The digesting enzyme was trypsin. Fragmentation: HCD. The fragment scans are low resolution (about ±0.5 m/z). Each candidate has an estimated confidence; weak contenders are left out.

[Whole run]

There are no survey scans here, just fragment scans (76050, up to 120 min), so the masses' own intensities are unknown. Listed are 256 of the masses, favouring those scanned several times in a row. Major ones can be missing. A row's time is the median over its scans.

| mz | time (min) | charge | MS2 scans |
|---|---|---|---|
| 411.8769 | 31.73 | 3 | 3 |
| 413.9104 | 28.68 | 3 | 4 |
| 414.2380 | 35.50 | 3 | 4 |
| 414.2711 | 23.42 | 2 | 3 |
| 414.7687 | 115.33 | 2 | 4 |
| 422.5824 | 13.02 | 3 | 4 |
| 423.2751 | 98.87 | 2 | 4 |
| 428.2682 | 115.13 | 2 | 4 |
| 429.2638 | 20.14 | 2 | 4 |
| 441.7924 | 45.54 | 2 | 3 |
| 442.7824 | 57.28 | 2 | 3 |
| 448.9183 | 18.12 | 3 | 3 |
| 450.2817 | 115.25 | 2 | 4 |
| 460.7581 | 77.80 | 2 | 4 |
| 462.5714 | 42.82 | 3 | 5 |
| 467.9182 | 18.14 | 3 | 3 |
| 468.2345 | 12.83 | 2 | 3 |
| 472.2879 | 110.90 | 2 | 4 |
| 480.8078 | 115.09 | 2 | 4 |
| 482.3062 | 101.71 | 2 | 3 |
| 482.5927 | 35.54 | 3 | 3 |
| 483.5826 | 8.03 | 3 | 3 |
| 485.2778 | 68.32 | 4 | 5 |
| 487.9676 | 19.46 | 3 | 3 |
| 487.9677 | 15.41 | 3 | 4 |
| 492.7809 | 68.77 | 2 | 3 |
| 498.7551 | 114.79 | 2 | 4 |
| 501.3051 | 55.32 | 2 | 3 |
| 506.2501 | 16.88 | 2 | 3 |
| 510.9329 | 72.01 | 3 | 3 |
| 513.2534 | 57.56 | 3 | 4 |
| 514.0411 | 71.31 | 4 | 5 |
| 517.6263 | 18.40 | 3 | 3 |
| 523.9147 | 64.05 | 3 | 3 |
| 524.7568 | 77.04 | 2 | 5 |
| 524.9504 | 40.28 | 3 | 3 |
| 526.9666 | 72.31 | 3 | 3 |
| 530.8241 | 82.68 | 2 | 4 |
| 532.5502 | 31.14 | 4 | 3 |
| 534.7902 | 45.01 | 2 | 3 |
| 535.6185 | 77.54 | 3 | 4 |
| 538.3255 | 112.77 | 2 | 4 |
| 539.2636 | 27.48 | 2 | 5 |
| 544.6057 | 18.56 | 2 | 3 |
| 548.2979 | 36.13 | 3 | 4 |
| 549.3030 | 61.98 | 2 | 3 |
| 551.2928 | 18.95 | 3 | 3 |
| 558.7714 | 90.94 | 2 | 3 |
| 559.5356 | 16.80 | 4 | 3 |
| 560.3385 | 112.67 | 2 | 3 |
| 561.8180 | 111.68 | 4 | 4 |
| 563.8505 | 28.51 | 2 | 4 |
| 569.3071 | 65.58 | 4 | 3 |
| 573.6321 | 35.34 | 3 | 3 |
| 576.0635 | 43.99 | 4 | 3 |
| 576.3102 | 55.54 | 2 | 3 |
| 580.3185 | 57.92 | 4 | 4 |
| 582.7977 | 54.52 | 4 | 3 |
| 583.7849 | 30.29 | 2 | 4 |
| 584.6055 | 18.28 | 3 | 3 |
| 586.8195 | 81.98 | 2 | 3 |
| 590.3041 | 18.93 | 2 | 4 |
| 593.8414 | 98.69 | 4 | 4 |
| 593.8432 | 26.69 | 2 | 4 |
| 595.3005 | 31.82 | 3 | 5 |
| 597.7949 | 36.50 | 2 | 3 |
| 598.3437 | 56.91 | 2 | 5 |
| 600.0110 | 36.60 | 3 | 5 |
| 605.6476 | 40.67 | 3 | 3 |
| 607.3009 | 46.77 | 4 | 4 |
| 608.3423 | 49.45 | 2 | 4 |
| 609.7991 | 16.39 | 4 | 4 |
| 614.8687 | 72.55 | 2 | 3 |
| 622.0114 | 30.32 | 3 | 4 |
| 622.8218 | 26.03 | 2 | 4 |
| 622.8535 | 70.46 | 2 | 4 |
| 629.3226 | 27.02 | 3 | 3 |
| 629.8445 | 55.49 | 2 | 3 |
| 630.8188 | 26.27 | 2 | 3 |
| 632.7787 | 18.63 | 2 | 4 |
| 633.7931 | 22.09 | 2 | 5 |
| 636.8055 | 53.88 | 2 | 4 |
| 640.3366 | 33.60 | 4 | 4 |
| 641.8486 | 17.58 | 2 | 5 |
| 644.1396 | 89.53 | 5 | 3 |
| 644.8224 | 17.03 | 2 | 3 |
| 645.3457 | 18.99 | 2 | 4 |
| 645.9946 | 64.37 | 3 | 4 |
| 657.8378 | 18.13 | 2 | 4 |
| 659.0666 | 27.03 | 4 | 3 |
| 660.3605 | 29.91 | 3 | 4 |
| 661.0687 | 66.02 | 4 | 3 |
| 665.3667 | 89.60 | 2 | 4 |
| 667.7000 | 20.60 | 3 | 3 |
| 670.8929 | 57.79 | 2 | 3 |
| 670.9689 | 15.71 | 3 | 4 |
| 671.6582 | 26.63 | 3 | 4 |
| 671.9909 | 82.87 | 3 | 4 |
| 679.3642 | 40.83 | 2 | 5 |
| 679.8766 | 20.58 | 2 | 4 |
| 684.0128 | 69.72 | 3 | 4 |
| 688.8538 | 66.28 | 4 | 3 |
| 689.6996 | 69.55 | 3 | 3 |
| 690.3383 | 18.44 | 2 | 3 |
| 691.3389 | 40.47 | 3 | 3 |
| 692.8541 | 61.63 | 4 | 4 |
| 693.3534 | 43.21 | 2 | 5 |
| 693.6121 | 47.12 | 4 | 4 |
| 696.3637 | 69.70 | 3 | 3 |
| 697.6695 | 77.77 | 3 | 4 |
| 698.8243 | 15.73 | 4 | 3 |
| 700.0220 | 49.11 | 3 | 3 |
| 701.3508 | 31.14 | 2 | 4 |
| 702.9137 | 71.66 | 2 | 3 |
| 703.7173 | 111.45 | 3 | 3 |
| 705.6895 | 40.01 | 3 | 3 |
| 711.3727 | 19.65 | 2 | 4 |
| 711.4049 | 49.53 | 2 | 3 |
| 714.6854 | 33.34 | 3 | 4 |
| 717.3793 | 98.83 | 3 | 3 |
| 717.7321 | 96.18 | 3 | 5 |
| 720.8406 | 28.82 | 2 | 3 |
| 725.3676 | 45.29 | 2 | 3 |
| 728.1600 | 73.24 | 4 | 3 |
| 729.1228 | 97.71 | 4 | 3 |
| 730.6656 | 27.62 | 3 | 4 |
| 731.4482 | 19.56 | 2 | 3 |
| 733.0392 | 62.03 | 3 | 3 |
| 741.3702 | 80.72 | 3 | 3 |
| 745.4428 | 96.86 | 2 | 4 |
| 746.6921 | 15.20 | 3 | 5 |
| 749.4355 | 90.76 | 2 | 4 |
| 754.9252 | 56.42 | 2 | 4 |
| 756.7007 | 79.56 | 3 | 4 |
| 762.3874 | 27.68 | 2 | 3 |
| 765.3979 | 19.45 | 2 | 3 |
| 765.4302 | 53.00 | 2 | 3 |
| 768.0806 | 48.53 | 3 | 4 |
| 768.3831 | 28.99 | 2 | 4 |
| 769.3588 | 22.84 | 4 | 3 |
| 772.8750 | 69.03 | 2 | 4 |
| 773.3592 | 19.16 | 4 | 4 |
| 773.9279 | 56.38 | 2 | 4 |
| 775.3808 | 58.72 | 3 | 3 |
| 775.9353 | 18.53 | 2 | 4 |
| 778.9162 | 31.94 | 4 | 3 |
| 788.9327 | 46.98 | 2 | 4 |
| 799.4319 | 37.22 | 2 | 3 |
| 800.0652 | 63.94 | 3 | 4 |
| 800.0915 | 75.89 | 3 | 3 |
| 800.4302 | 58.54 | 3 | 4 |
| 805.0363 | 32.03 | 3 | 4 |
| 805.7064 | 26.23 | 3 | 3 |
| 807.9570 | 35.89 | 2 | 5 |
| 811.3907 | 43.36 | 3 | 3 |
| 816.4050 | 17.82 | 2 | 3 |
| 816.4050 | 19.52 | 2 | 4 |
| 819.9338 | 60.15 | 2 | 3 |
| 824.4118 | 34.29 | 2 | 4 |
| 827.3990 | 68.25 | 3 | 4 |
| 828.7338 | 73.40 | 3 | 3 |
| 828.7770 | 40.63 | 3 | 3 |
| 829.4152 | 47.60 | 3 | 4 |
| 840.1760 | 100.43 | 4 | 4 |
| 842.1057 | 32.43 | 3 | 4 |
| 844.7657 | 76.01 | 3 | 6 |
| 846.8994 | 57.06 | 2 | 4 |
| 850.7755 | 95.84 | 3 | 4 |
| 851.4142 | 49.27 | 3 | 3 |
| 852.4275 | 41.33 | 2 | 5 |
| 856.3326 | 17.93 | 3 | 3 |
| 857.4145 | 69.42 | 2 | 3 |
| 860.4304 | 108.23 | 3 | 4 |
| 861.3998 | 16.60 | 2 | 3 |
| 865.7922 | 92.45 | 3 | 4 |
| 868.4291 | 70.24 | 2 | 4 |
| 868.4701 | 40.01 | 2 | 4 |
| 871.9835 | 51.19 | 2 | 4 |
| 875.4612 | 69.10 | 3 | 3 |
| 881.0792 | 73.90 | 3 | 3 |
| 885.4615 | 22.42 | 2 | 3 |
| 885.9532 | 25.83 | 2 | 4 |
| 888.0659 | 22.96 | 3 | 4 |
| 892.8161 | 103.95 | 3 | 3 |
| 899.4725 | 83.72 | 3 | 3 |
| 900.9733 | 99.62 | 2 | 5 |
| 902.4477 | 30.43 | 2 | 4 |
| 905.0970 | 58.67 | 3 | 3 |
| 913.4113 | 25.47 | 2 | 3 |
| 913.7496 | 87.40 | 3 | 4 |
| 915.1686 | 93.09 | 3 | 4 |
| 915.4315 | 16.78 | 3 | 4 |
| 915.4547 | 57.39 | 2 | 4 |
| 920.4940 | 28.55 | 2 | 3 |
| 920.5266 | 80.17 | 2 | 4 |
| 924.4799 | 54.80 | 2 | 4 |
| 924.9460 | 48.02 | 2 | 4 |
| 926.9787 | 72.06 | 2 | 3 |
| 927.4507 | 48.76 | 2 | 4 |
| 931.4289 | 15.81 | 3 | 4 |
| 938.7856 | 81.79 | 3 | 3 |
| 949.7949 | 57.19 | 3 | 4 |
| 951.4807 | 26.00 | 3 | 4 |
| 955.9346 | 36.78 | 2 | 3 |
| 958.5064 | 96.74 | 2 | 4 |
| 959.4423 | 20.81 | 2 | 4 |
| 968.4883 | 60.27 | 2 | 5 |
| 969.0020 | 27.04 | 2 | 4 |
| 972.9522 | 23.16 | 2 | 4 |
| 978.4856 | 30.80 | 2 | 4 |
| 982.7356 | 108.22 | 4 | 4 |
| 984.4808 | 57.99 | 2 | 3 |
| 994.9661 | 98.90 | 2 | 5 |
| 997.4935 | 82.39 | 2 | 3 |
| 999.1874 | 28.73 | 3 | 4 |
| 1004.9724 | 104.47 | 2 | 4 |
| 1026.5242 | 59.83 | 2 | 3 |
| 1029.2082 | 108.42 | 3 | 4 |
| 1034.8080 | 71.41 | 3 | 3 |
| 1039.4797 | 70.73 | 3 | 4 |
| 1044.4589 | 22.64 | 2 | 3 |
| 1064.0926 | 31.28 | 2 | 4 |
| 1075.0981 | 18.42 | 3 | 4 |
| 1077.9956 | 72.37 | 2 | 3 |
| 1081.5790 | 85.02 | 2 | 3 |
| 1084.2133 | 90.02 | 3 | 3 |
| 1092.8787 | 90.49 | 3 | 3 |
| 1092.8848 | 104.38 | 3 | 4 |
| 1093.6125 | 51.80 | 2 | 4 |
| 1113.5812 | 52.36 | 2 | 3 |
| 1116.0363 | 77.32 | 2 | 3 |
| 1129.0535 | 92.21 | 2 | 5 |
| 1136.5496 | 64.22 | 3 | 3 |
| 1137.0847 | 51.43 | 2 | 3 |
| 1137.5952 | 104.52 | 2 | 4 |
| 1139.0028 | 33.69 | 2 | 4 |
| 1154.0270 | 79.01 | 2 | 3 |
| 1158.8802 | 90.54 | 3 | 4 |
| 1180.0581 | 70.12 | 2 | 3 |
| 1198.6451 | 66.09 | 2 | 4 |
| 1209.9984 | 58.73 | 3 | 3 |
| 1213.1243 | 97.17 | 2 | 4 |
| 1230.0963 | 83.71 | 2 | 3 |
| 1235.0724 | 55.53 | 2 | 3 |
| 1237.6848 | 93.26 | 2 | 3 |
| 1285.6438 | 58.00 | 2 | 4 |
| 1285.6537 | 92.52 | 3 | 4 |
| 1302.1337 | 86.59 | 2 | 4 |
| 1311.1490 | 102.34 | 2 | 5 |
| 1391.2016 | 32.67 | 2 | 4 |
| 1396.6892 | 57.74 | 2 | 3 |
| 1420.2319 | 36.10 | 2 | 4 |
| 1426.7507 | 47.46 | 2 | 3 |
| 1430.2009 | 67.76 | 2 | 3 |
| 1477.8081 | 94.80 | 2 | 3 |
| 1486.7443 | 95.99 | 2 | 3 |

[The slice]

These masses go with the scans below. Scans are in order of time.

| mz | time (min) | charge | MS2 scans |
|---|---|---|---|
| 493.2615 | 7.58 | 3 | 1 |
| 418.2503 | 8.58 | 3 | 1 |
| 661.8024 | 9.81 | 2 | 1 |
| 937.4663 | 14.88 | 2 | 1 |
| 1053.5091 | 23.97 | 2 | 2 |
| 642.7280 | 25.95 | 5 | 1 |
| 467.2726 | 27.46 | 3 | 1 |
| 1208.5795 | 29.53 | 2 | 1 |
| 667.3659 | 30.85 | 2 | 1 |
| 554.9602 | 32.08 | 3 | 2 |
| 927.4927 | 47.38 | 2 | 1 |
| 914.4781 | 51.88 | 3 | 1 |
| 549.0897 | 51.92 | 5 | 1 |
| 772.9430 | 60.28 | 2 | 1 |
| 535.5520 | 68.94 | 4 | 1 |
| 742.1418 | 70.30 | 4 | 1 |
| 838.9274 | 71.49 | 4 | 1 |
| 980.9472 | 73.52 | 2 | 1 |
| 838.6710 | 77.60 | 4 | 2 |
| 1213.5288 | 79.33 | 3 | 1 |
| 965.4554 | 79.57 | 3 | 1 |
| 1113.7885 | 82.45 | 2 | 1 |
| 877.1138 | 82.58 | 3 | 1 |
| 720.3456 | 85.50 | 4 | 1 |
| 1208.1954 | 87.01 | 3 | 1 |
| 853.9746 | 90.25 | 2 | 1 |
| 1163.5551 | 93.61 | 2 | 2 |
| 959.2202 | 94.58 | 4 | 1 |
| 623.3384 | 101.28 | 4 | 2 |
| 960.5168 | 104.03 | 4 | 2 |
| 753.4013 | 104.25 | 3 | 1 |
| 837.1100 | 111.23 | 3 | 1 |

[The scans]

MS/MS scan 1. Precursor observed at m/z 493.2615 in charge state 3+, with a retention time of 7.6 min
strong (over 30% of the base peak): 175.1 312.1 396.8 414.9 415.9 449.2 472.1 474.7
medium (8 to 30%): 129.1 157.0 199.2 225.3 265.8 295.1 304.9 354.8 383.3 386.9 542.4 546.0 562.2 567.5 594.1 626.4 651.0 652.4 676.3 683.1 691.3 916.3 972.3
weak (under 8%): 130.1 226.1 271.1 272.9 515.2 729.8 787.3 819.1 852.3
ID: LLRM(+15.99)EQELHHR
Chance of being right: 99%
Explained peaks: 157.0 [y1-H2O or y2²⁺], 175.1 [y1], 199.2 [a2], 225.3 [y3²⁺ or y5-H2O³⁺], 265.8 [b4²⁺], 295.1 [y2-NH3], 312.1 [y2], 383.3 [b3], 449.2 [y3], 474.7 [y7²⁺], 515.2 [b8²⁺], 562.2 [y4], 626.4 [y9²⁺], 652.4 [b10²⁺], 683.1 [y10²⁺], 691.3 [y5], 787.3 [b6], 916.3 [b7]

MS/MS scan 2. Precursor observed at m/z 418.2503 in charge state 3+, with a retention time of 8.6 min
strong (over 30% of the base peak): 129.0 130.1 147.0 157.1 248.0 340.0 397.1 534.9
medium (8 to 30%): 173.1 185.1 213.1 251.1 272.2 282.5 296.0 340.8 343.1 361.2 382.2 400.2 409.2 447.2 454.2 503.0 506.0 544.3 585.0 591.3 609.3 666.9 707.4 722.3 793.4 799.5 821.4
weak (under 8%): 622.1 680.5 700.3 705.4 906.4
ID: AIIRHSDLVTK
Chance of being right: 99%
Explained peaks: 129.0 [y1-H2O], 147.0 [y1], 157.1 [a2], 185.1 [b2], 248.0 [y2], 296.0 [b5²⁺], 340.0 [b6²⁺], 397.1 [b7²⁺], 400.2 [y7²⁺], 454.2 [b4], 534.9 [y9²⁺], 591.3 [b5 or y10²⁺], 793.4 [b7], 799.5 [y7], 906.4 [b8]

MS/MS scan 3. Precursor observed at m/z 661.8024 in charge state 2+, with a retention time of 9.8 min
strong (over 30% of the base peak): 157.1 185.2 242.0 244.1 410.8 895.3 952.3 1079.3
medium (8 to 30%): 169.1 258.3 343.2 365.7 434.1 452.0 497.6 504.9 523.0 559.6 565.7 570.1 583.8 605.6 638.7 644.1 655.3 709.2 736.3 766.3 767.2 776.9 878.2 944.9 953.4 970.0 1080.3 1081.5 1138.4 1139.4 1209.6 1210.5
ID: LAGEGEAGEHGAPAG
Chance of being right: 98%
Explained peaks: 157.1 [a2], 185.2 [b2], 242.0 [b3], 244.1 [y3], 343.2 [a4], 504.9 [b11²⁺], 766.3 [y9], 895.3 [y10], 952.3 [y11], 953.4 [y11 iso1], 1079.3 [b12], 1080.3 [b12 iso1], 1138.4 [y13], 1209.6 [y14], 1210.5 [y14 iso1]

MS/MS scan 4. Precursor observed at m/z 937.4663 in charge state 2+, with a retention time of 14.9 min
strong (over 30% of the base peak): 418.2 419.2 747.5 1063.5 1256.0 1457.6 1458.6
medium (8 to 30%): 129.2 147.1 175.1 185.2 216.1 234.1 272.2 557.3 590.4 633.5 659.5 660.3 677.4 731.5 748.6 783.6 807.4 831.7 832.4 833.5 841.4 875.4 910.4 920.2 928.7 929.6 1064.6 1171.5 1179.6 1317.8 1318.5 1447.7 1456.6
ID: VLSKEFHLNESGDPSSK
Chance of being right: 99%
Explained peaks: 129.2 [y1-H2O], 147.1 [y1], 185.2 [a2], 216.1 [y2-H2O], 234.1 [y2], 272.2 [a3], 418.2 [y4], 419.2 [y4 iso1], 557.3 [b5], 590.4 [y6], 659.5 [y12²⁺], 677.4 [y7], 831.7 [y15²⁺], 841.4 [b7], 920.2 [y9], 928.7 [precursor-H2O²⁺], 1179.6 [b10-H2O], 1317.8 [y12], 1456.6 [b13]

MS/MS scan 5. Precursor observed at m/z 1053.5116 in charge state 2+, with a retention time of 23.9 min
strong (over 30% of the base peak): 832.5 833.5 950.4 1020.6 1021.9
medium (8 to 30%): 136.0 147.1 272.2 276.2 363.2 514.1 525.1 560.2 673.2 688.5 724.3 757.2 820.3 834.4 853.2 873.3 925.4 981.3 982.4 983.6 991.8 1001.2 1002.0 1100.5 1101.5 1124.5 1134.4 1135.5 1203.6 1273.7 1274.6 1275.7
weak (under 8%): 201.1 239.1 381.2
ID: unidentified

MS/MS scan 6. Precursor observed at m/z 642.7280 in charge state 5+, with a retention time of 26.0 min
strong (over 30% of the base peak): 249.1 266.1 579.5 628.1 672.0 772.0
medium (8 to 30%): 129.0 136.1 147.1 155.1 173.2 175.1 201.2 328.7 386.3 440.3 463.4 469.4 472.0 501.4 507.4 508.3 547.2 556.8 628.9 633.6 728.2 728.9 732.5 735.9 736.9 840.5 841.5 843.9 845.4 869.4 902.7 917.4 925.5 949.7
ID: HQPPPIRNLHQSNFSLSGAQIDDNNPRR isolated at M+1
Chance of being right: 85%
Explained peaks: 175.1 [y1], 249.1 [b2-NH3], 266.1 [b2], 328.7 [y5²⁺], 386.3 [y6²⁺], 672.0 [y12²⁺], 772.0 [y14²⁺], 845.4 [y15²⁺], 869.4 [y7-NH3], 902.7 [y16²⁺], 917.4 [y24³⁺], 949.7 [y25³⁺]

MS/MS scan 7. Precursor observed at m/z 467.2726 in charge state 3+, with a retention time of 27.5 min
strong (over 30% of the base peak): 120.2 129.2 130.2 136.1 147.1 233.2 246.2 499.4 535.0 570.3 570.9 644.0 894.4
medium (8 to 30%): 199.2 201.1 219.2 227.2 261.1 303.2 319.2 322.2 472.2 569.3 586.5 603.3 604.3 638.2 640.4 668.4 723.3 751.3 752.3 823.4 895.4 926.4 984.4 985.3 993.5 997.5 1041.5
ID: LFAAAGQK(+42.01)VPEVK
Chance of being right: 35%
Explained peaks: 120.2 [F immonium], 129.2 [y1-H2O], 147.1 [y1], 233.2 [a2], 246.2 [y2], 261.1 [b2], 472.2 [y4], 499.4 [y9²⁺], 535.0 [y10²⁺], 570.3 [y11²⁺], 644.0 [y12²⁺], 926.4 [y8], 997.5 [y9]

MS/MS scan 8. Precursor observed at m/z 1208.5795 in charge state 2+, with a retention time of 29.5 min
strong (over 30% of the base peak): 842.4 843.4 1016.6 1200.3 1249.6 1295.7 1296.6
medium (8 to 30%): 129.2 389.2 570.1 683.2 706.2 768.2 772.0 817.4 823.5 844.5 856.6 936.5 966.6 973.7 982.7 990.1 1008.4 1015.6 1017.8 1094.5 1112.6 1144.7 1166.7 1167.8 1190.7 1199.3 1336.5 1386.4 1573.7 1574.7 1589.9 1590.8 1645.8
ID: VTWAASLGDRSENADYQYNKK
Chance of being right: 90%
Explained peaks: 389.2 [y3], 768.2 [b8-H2O], 1015.6 [y18²⁺], 1144.7 [b11], 1573.7 [b15], 1574.7 [b15 iso1]

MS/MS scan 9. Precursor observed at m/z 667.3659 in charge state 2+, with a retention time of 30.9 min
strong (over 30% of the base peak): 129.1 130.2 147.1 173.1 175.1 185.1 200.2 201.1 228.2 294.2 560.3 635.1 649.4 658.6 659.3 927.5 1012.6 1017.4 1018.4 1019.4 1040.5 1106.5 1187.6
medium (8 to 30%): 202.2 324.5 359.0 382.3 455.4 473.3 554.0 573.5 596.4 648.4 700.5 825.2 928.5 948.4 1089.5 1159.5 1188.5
ID: NIVDRTNNLFK
Chance of being right: 99%
Explained peaks: 129.1 [y1-H2O], 147.1 [y1], 200.2 [a2], 228.2 [b2], 294.2 [y2], 554.0 [y9²⁺], 658.6 [precursor-H2O²⁺], 659.3 [precursor-NH3²⁺], 927.5 [b8], 928.5 [b8 iso1], 1040.5 [b9], 1089.5 [y9-NH3], 1106.5 [y9], 1159.5 [a10], 1187.6 [b10], 1188.5 [b10 iso1]

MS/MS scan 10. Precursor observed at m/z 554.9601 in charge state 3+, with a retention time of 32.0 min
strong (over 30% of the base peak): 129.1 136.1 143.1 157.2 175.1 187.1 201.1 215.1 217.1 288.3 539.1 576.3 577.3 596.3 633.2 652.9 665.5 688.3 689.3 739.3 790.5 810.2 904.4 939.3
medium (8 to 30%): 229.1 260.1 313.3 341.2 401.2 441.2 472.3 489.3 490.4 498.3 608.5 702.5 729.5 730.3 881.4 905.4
ID: TN(+0.98)AALDTANTISSVKR
Chance of being right: 99%
Explained peaks: 157.2 [y1-H2O], 175.1 [y1], 217.1 [b2], 260.1 [a3], 288.3 [b3], 341.2 [b4-H2O], 472.3 [b5 or y4-NH3], 489.3 [y4], 539.1 [y10²⁺], 576.3 [y5], 577.3 [y5 iso1], 596.3 [y11²⁺], 652.9 [y12²⁺], 688.3 [b7 or y13²⁺], 689.3 [y6], 790.5 [y7], 904.4 [y8], 905.4 [y8 iso1]

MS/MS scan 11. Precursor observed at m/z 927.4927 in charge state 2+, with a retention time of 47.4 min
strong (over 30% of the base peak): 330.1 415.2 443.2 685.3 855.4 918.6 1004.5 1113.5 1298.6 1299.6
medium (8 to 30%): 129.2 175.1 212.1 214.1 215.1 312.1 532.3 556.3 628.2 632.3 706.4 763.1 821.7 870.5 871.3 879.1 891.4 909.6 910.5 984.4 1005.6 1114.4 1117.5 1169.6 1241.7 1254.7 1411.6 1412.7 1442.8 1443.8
ID: LSLEIEGKWYPLSYR
Chance of being right: 45%
Competing matches: LSLIEEGKWYPLSYR, 30%
The order of two neighbouring residues is in doubt.
Explained peaks for the leading candidate: 175.1 [y1], 415.2 [a4], 443.2 [b4], 556.3 [b5], 685.3 [b6], 706.4 [y11²⁺ or b12-H2O²⁺], 870.5 [b8], 918.6 [precursor-H2O²⁺], 984.4 [y7], 1169.6 [y9], 1298.6 [y10], 1299.6 [y10 iso1], 1411.6 [y11]

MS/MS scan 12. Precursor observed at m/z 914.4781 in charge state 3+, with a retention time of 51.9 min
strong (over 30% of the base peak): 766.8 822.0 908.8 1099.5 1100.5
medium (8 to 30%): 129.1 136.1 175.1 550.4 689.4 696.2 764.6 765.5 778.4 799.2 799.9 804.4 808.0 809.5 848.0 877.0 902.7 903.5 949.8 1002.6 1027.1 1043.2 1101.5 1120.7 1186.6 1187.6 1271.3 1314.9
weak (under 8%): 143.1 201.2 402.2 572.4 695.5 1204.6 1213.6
ID: ISN(+0.98)GEGVERVFQTHSPVVDSISVKR
Chance of being right: 95%
Explained peaks: 143.1 [y2-H2O²⁺], 175.1 [y1], 201.2 [b2], 402.2 [y3], 550.4 [y10²⁺], 689.4 [y6], 695.5 [y18³⁺], 778.4 [b14²⁺], 804.4 [y7], 809.5 [y22³⁺], 822.0 [b15²⁺], 848.0 [y23³⁺], 877.0 [y24³⁺], 903.5 [y8], 908.8 [precursor-H2O³⁺], 1002.6 [y9], 1027.1 [b19²⁺], 1099.5 [y10], 1100.5 [y10 iso1], 1120.7 [y20²⁺], 1186.6 [y11], 1187.6 [y11 iso1], 1204.6 [y22-H2O²⁺], 1213.6 [y22²⁺], 1271.3 [y23²⁺], 1314.9 [y24²⁺]

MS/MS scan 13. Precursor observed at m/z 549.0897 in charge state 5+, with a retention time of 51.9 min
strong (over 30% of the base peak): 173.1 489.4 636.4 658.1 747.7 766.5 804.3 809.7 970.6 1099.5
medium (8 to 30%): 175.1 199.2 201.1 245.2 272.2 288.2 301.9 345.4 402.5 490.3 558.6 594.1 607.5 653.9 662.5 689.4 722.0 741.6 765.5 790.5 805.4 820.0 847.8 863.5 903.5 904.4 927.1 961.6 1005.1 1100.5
Same neutral mass as scan 12, in a different charge state and at about the same time. Shared peaks include that scan's b2, y1, y6, y7, y8, y10, y22³⁺ and y23³⁺.
ID: ISN(+0.98)GEGVERVFQTHSPVVDSISVKR
Chance of being right: 80%
Competing matches: ISNGEGVERVFQ(+0.98)THSPVVDSISVKR, 5%
Too few site-determining ions to place the modification firmly.
Explained peaks for the leading candidate: 173.1 [a2], 175.1 [y1], 201.1 [b2], 245.2 [y4²⁺], 288.2 [a3], 301.9 [y5²⁺], 345.4 [y6²⁺], 489.4 [y4], 490.3 [y4 iso1], 594.1 [y11²⁺], 658.1 [b7], 662.5 [y12²⁺], 689.4 [y6], 747.7 [y20³⁺], 790.5 [y21³⁺], 804.3 [y7], 805.4 [y7 iso1], 809.7 [y22³⁺], 847.8 [y23³⁺], 903.5 [y8], 904.4 [y8 iso1], 1099.5 [y10], 1100.5 [y10 iso1]

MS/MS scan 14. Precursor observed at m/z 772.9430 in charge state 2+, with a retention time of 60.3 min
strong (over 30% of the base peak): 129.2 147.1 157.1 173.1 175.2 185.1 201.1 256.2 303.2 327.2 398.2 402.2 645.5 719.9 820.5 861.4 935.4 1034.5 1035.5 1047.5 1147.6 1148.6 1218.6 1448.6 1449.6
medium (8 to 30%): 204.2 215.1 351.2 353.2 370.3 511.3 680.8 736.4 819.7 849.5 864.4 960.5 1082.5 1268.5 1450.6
ID: ALAAALGQIEKQFGK
Chance of being right: 99%
Explained peaks: 129.2 [y1-H2O], 147.1 [y1], 157.1 [a2], 185.1 [b2], 204.2 [y2], 256.2 [b3], 327.2 [b4], 351.2 [y3], 370.3 [a5], 398.2 [b5], 511.3 [b6], 645.5 [y12²⁺], 680.8 [y13²⁺], 736.4 [y6], 849.5 [y7], 960.5 [y8-NH3], 1034.5 [y9], 1035.5 [y9 iso1], 1147.6 [y10], 1148.6 [y10 iso1], 1218.6 [y11]

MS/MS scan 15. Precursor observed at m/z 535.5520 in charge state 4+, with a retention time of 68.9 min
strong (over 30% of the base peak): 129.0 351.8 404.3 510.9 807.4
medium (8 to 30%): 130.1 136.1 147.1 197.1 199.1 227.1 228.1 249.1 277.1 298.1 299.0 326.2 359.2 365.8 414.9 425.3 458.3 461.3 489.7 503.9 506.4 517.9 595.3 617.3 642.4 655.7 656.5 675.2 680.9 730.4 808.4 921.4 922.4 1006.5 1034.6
ID: VPEVKYIFELNPDHVLVK
Chance of being right: 99%
Explained peaks: 129.0 [y1-H2O], 136.1 [Y immonium], 147.1 [y1], 197.1 [b2], 277.1 [b5²⁺], 298.1 [a3 or y5²⁺], 326.2 [b3], 359.2 [y3], 404.3 [y7²⁺], 425.3 [b4], 458.3 [y4], 461.3 [y8²⁺], 517.9 [y9²⁺], 595.3 [y5], 655.7 [y11²⁺], 680.9 [y17³⁺], 807.4 [y7], 808.4 [y7 iso1], 921.4 [y8], 922.4 [y8 iso1], 1034.6 [y9]

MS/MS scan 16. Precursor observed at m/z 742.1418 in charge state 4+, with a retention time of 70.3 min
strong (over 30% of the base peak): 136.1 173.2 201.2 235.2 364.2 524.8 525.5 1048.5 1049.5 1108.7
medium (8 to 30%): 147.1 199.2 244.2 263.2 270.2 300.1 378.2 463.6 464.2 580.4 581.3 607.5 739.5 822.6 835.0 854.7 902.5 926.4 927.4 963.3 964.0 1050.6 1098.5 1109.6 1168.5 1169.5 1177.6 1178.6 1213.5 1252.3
ID: SLYVDTAPMRGQIQDIEPEQIHLAIK
Chance of being right: 90%
Explained peaks: 136.1 [Y immonium], 147.1 [y1], 173.2 [a2], 201.2 [b2], 364.2 [b3], 524.8 [y9²⁺], 739.5 [y19³⁺], 822.6 [y7], 1048.5 [y9], 1049.5 [y9 iso1], 1108.7 [y19²⁺], 1177.6 [y10], 1178.6 [y10 iso1], 1252.3 [y22²⁺]

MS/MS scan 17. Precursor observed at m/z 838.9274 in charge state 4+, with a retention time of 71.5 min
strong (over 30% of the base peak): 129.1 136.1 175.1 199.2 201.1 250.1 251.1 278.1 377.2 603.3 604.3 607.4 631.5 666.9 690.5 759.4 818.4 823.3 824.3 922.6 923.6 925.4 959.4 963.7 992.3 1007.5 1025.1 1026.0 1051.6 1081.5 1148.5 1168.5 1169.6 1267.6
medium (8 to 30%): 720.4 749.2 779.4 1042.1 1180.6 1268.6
ID: NYVVYETTRNGQPWYVLVSGVYASKEEAK isolated at M+2
Chance of being right: 85%
Competing matches: NYVVYETTRN(+0.98)GQPWYVLVSGVYASKEEAK isolated at M+1, 5%
The extra dalton could be deamidation or an isotope peak.
Explained peaks for the leading candidate: 129.1 [y1-H2O], 136.1 [Y immonium], 250.1 [a2], 278.1 [b2], 377.2 [b3], 604.3 [y5], 925.4 [y8], 959.4 [y25³⁺ or b25³⁺], 963.7 [y17²⁺], 992.3 [y26³⁺], 1025.1 [y27³⁺], 1081.5 [y10], 1168.5 [y11], 1169.6 [y11 iso1], 1267.6 [y12], 1268.6 [y12 iso1]

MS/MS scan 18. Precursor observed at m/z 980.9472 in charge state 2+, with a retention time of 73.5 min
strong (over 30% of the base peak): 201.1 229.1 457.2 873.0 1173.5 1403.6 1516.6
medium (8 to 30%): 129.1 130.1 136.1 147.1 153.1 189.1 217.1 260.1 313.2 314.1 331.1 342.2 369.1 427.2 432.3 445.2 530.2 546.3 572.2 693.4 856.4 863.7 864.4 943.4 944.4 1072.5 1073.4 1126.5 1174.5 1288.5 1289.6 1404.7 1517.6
ID: SEPMLN(+0.98)DTESYFNTAIK
Chance of being right: 95%
Explained peaks: 129.1 [y1-H2O], 130.1 [y1-NH3], 136.1 [Y immonium], 147.1 [y1], 189.1 [a2], 217.1 [b2], 260.1 [y2], 313.2 [y3-H2O], 314.1 [b3], 331.1 [y3], 427.2 [b4-H2O], 432.3 [y4], 445.2 [b4], 530.2 [a5], 546.3 [y5], 693.4 [y6], 856.4 [y7], 873.0 [y15²⁺], 943.4 [y8], 944.4 [y8 iso1], 1072.5 [y9], 1073.4 [y9 iso1], 1173.5 [y10], 1174.5 [y10 iso1], 1288.5 [y11], 1289.6 [y11 iso1], 1403.6 [y12], 1404.7 [y12 iso1], 1516.6 [y13], 1517.6 [y13 iso1]

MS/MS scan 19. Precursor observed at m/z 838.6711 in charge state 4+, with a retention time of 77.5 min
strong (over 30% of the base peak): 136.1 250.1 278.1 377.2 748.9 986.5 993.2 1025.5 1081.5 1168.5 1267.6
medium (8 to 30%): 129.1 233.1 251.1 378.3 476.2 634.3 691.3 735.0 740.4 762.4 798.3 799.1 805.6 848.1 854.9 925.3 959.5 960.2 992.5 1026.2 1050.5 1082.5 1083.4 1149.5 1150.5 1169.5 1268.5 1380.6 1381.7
ID: NYVVYETTRN(+0.98)GQPWYVLVSGVYASKEEAK
Chance of being right: 60%
Competing matches: NYVVYETTRNGQPWYVLVSGVYASKEEAK isolated at M+1, 10%
The extra dalton could be deamidation or an isotope peak.
Explained peaks for the leading candidate: 129.1 [y1-H2O], 136.1 [Y immonium], 250.1 [a2], 278.1 [b2], 377.2 [b3], 378.3 [b3 iso1], 476.2 [y4 or b4], 634.3 [y12²⁺], 691.3 [y6], 740.4 [y14²⁺], 762.4 [y7], 925.3 [y8], 959.5 [y25³⁺ or b25³⁺], 986.5 [b16²⁺], 992.5 [y26³⁺], 1025.5 [y27³⁺], 1081.5 [y10], 1082.5 [y10 iso1], 1168.5 [y11], 1169.5 [y11 iso1], 1267.6 [y12], 1268.5 [y12 iso1], 1380.6 [y13], 1381.7 [y13 iso1]

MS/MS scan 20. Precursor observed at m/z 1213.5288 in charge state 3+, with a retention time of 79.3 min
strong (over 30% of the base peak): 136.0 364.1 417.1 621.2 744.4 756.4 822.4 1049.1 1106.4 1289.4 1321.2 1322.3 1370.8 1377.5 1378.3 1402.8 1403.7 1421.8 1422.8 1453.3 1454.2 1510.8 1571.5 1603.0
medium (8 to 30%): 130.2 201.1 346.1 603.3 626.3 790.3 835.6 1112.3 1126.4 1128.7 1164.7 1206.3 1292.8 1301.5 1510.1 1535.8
ID: EAYAADITYGTNNEYGFDYLRDNM(+15.99)AFSPEER
Chance of being right: 90%
Explained peaks: 136.0 [Y immonium], 201.1 [b2], 346.1 [b3-H2O], 364.1 [b3], 417.1 [b4-H2O], 603.3 [b6-H2O], 621.2 [b6], 790.3 [y19³⁺], 835.6 [y7 or b8], 1164.7 [y30-H2O³⁺], 1292.8 [y21²⁺], 1321.2 [y22²⁺], 1402.8 [y23²⁺ or b24²⁺], 1453.3 [y24²⁺], 1510.1 [y25²⁺], 1603.0 [y27²⁺]

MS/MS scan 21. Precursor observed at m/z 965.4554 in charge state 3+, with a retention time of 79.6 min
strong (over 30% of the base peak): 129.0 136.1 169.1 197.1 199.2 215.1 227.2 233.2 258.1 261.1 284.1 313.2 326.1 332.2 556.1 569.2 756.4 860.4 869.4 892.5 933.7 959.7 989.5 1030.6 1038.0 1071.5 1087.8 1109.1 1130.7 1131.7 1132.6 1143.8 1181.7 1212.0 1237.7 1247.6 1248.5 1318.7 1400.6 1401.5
ID: QEYTSLLYIPSQAPWDM(+15.99)WNRDHK
Chance of being right: 90%
Explained peaks: 136.1 [Y immonium], 258.1 [b2], 284.1 [y2], 892.5 [y14²⁺], 959.7 [precursor-H2O³⁺], 1030.6 [y16²⁺], 1143.8 [y18²⁺], 1237.7 [y20²⁺], 1248.5 [b20²⁺], 1400.6 [y10], 1401.5 [y10 iso1]

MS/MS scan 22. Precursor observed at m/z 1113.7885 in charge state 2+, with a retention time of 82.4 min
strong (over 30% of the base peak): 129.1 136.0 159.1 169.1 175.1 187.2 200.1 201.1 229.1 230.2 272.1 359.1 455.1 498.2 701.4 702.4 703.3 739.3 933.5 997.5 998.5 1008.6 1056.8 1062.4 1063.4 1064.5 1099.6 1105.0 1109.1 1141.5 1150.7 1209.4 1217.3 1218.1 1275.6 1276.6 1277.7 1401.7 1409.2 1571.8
ID: no confident match

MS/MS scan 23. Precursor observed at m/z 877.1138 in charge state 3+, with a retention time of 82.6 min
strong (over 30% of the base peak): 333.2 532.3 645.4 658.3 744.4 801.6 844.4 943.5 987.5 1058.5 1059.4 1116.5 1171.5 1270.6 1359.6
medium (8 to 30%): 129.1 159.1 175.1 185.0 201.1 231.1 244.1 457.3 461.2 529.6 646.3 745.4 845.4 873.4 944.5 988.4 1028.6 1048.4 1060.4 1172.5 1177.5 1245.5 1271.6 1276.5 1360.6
ID: RLASTEWVDIVNEENEVIAQASR
Chance of being right: 99%
Explained peaks: 129.1 [a1], 159.1 [W immonium], 175.1 [y1], 231.1 [y4²⁺], 244.1 [y2-H2O], 333.2 [y3], 461.2 [y4], 529.6 [b9²⁺], 532.3 [y5], 645.4 [y6], 646.3 [y6 iso1], 658.3 [b6], 744.4 [y7], 745.4 [y7 iso1], 844.4 [b7], 845.4 [b7 iso1], 873.4 [y8], 943.5 [b8 or b16²⁺], 987.5 [y9], 988.4 [y9 iso1], 1058.5 [b9], 1059.4 [b9 iso1], 1116.5 [y10], 1171.5 [b10], 1172.5 [b10 iso1], 1245.5 [y11], 1270.6 [b11], 1271.6 [b11 iso1], 1359.6 [y12], 1360.6 [y12 iso1]

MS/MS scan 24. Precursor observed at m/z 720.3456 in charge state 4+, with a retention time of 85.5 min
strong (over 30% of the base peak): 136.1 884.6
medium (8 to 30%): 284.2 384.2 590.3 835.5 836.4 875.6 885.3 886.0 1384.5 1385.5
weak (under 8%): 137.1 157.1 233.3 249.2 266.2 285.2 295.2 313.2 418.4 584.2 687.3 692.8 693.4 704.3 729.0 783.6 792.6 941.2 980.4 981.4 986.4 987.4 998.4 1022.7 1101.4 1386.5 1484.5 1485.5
Against scan 21, the neutral mass is about 15.99 Da lighter. The peaks in common include that scan's y2. Moved by the same mass, divided by the ion's charge: scan 21's y10 to 1384.5, y14²⁺ to 884.6, y16²⁺ to 1022.7.
ID: QEYTSLLYIPSQAPWDMWNRDHK
Chance of being right: 90%
Explained peaks: 136.1 [Y immonium], 266.2 [y2-H2O], 284.2 [y2], 590.3 [y14³⁺], 692.8 [y10²⁺], 704.3 [b6-H2O], 792.6 [y12²⁺], 835.5 [b7], 875.6 [y14-H2O²⁺], 884.6 [y14²⁺], 941.2 [y15²⁺], 980.4 [b8-H2O], 986.4 [y7], 987.4 [y7 iso1], 998.4 [b8], 1022.7 [y16²⁺], 1101.4 [y8], 1384.5 [y10], 1385.5 [y10 iso1]

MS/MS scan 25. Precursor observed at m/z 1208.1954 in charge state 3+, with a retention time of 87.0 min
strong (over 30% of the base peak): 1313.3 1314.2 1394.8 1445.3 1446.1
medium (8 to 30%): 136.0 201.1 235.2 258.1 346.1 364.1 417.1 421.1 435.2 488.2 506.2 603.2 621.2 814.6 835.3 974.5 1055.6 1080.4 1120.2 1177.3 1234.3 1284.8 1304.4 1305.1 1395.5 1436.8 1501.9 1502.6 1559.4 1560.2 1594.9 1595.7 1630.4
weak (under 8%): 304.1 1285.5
Compared with scan 20, the neutral mass is about 16.00 Da lighter. The peaks in common include scan 20's b2, b3 and b6. Shifted by that mass, divided by the ion's charge: scan 20's y21²⁺ to 1284.8, y22²⁺ to 1313.3, y24²⁺ to 1445.3, y25²⁺ to 1501.9, y27²⁺ to 1594.9.
ID: EAYAADITYGTNNEYGFDYLRDNMAFSPEER
Chance of being right: 99%
Explained peaks: 136.0 [Y immonium], 201.1 [b2], 304.1 [y2], 346.1 [b3-H2O], 364.1 [b3], 417.1 [b4-H2O], 435.2 [b4], 488.2 [b5-H2O], 506.2 [b5], 603.2 [b6-H2O], 621.2 [b6], 814.6 [y13²⁺], 835.3 [b8 or y7], 1055.6 [y17²⁺], 1080.4 [y9], 1120.2 [y18²⁺], 1177.3 [y19²⁺], 1234.3 [y20²⁺], 1284.8 [y21²⁺], 1313.3 [y22²⁺], 1394.8 [y23²⁺ or b24²⁺], 1445.3 [y24²⁺], 1501.9 [y25²⁺], 1559.4 [y26²⁺], 1594.9 [y27²⁺], 1630.4 [y28²⁺]

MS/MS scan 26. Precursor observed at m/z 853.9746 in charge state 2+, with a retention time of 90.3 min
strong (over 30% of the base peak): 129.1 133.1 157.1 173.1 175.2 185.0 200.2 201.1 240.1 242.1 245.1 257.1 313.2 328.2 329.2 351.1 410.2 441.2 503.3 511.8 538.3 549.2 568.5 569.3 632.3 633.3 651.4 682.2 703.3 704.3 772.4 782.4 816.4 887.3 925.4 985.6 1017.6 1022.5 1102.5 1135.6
ID: AIQQQIENPLAQQIL
Chance of being right: 99%
Explained peaks: 157.1 [a2], 185.0 [b2], 245.1 [y2], 313.2 [b3], 441.2 [b4], 569.3 [b5], 682.2 [b6], 782.4 [y7], 925.4 [b8], 1022.5 [b9], 1135.6 [b10]

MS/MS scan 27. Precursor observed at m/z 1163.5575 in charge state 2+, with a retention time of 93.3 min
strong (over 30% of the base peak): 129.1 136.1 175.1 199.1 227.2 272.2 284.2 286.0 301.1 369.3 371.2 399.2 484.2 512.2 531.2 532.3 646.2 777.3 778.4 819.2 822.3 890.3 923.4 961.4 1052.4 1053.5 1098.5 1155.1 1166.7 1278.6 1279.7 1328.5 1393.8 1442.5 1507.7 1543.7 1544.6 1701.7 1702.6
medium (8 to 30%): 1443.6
ID: MKDEEWNDIIETNLSSVFR
Chance of being right: 90%
Explained peaks: 175.1 [y1], 819.2 [b6], 822.3 [y7], 923.4 [y8], 1052.4 [y9], 1098.5 [y18²⁺], 1278.6 [y11], 1279.7 [y11 iso1], 1393.8 [y12], 1507.7 [y13]

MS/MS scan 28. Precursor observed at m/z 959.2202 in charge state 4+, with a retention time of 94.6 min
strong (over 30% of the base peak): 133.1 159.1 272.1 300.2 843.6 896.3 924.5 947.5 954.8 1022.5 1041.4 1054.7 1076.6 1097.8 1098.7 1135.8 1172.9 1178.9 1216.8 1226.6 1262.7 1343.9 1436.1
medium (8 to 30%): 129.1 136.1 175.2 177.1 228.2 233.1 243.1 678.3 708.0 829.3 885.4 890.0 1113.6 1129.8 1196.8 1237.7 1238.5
ID: WLELGLTDEEKQNQLEQLAEQYDELKHEFEK isolated at M+1
Chance of being right: 45%
Explained peaks: 129.1 [y1-H2O], 136.1 [Y immonium], 159.1 [W immonium], 272.1 [a2], 300.2 [b2], 890.0 [y14²⁺], 954.8 [precursor-H2O⁴⁺], 1041.4 [y25³⁺], 1097.8 [y27³⁺], 1135.8 [y28³⁺], 1178.9 [y29³⁺]

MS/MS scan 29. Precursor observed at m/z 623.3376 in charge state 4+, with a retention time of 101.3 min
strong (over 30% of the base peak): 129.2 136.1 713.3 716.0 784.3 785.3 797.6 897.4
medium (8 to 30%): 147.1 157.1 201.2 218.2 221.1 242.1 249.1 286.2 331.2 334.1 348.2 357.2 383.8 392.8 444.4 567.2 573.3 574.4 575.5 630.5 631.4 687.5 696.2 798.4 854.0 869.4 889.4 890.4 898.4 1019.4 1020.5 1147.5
ID: QLRDAEALYGLLKEEMGEILAK
Chance of being right: 95%
Explained peaks: 129.2 [y1-H2O], 136.1 [Y immonium], 147.1 [y1], 218.2 [y2], 242.1 [b2], 331.2 [y3], 357.2 [b6²⁺], 392.8 [b7²⁺], 444.4 [y4], 567.2 [b5-NH3], 573.3 [y5], 574.4 [y10²⁺], 687.5 [y12²⁺], 696.2 [b6-NH3], 713.3 [b6], 716.0 [y13²⁺], 784.3 [b7], 785.3 [b7 iso1], 797.6 [y14²⁺], 854.0 [y15²⁺], 869.4 [a8], 889.4 [y16²⁺], 890.4 [y8], 897.4 [b8], 898.4 [b8 iso1], 1019.4 [y9], 1020.5 [y9 iso1], 1147.5 [y10]

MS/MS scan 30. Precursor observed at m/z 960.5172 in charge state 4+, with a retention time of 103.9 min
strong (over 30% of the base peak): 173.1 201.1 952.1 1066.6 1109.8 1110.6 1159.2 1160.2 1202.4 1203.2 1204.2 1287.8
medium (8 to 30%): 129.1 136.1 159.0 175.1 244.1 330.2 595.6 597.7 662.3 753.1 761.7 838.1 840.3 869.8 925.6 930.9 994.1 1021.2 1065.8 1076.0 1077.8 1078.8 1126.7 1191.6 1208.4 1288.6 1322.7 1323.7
ID: SIEPLKVALQDAGLSVSDIDDVILVGGQTRM(+15.99)PMVQK
Chance of being right: 85%
Explained peaks: 129.1 [y1-H2O], 173.1 [a2], 201.1 [b2], 330.2 [b3], 597.7 [b11²⁺], 662.3 [b13²⁺], 952.1 [y17²⁺], 1109.8 [y20²⁺], 1159.2 [y21²⁺], 1191.6 [y10], 1202.4 [y22²⁺], 1287.8 [y24²⁺], 1322.7 [b13], 1323.7 [y25²⁺]

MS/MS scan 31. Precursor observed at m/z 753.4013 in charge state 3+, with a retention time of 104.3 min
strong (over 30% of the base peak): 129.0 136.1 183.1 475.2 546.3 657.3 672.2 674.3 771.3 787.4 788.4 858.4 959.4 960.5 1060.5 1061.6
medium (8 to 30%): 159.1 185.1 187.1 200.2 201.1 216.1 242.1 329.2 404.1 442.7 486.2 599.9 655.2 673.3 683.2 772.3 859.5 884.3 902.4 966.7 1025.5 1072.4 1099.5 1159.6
ID: VSLEENVLSQVTAAIQTAQEK
Chance of being right: 90%
Explained peaks: 129.0 [y1-H2O], 159.1 [a2], 187.1 [b2], 404.1 [y3], 442.7 [b8²⁺], 475.2 [y4], 486.2 [b9²⁺], 599.9 [b11²⁺], 655.2 [b6-NH3], 672.2 [b6], 673.3 [b6 iso1], 771.3 [b7], 772.3 [b7 iso1], 884.3 [b8], 959.4 [y9], 960.5 [y9 iso1], 1060.5 [y10], 1061.6 [y10 iso1], 1099.5 [b10], 1159.6 [y11]

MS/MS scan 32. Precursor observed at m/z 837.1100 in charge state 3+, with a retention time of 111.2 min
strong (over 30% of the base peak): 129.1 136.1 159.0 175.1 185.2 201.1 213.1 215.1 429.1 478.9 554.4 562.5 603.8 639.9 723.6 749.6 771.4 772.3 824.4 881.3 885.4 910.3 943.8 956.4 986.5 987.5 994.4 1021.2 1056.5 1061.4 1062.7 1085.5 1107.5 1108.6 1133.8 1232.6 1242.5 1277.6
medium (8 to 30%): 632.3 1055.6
ID: LTRAEYEMLVAFVTNPGEILSR
Chance of being right: 99%
Explained peaks: 136.1 [Y immonium], 175.1 [y1], 215.1 [b2], 554.4 [b9²⁺], 603.8 [b10²⁺], 771.4 [y7], 772.3 [y7 iso1], 824.4 [y15²⁺], 885.4 [y8], 986.5 [y9], 987.5 [y9 iso1], 994.4 [b8], 1085.5 [y10], 1107.5 [b9], 1108.6 [b9 iso1], 1232.6 [y11], 1277.6 [b11]

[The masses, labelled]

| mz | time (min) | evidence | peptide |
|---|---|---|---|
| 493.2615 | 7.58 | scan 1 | LLRM(+15.99)EQELHHR |
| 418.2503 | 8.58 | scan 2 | AIIRHSDLVTK |
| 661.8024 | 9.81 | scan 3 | LAGEGEAGEHGAPAG |
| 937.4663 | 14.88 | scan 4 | VLSKEFHLNESGDPSSK |
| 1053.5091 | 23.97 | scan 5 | no label |
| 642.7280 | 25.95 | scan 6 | HQPPPIRNLHQSNFSLSGAQIDDNNPRR isolated at M+1 |
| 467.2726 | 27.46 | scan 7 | LFAAAGQK(+42.01)VPEVK (only a guess) |
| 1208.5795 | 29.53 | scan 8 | VTWAASLGDRSENADYQYNKK |
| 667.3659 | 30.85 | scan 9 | NIVDRTNNLFK |
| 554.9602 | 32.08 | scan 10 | TN(+0.98)AALDTANTISSVKR |
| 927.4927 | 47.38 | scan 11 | LSLEIEGKWYPLSYR (only a guess) |
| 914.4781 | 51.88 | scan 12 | ISN(+0.98)GEGVERVFQTHSPVVDSISVKR |
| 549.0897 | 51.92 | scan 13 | ISN(+0.98)GEGVERVFQTHSPVVDSISVKR (site uncertain) |
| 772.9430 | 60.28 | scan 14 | ALAAALGQIEKQFGK |
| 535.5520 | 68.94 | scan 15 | VPEVKYIFELNPDHVLVK |
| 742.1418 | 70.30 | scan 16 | SLYVDTAPMRGQIQDIEPEQIHLAIK |
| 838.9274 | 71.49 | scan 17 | NYVVYETTRNGQPWYVLVSGVYASKEEAK isolated at M+2 |
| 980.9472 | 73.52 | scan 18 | SEPMLN(+0.98)DTESYFNTAIK |
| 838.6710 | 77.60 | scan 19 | NYVVYETTRN(+0.98)GQPWYVLVSGVYASKEEAK (uncertain) |
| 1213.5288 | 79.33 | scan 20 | EAYAADITYGTNNEYGFDYLRDNM(+15.99)AFSPEER |
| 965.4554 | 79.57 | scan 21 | QEYTSLLYIPSQAPWDM(+15.99)WNRDHK |
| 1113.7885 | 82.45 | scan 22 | no label |
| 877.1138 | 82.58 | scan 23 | RLASTEWVDIVNEENEVIAQASR |
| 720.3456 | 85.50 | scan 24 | QEYTSLLYIPSQAPWDMWNRDHK |
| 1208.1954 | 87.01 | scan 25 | EAYAADITYGTNNEYGFDYLRDNMAFSPEER |
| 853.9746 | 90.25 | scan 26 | AIQQQIENPLAQQIL |
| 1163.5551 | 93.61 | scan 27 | MKDEEWNDIIETNLSSVFR |
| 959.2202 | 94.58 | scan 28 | WLELGLTDEEKQNQLEQLAEQYDELKHEFEK isolated at M+1 (only a guess) |
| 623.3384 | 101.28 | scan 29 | QLRDAEALYGLLKEEMGEILAK |
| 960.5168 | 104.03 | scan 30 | SIEPLKVALQDAGLSVSDIDDVILVGGQTRM(+15.99)PMVQK |
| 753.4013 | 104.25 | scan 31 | VSLEENVLSQVTAAIQTAQEK |
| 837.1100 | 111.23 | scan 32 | LTRAEYEMLVAFVTNPGEILSR |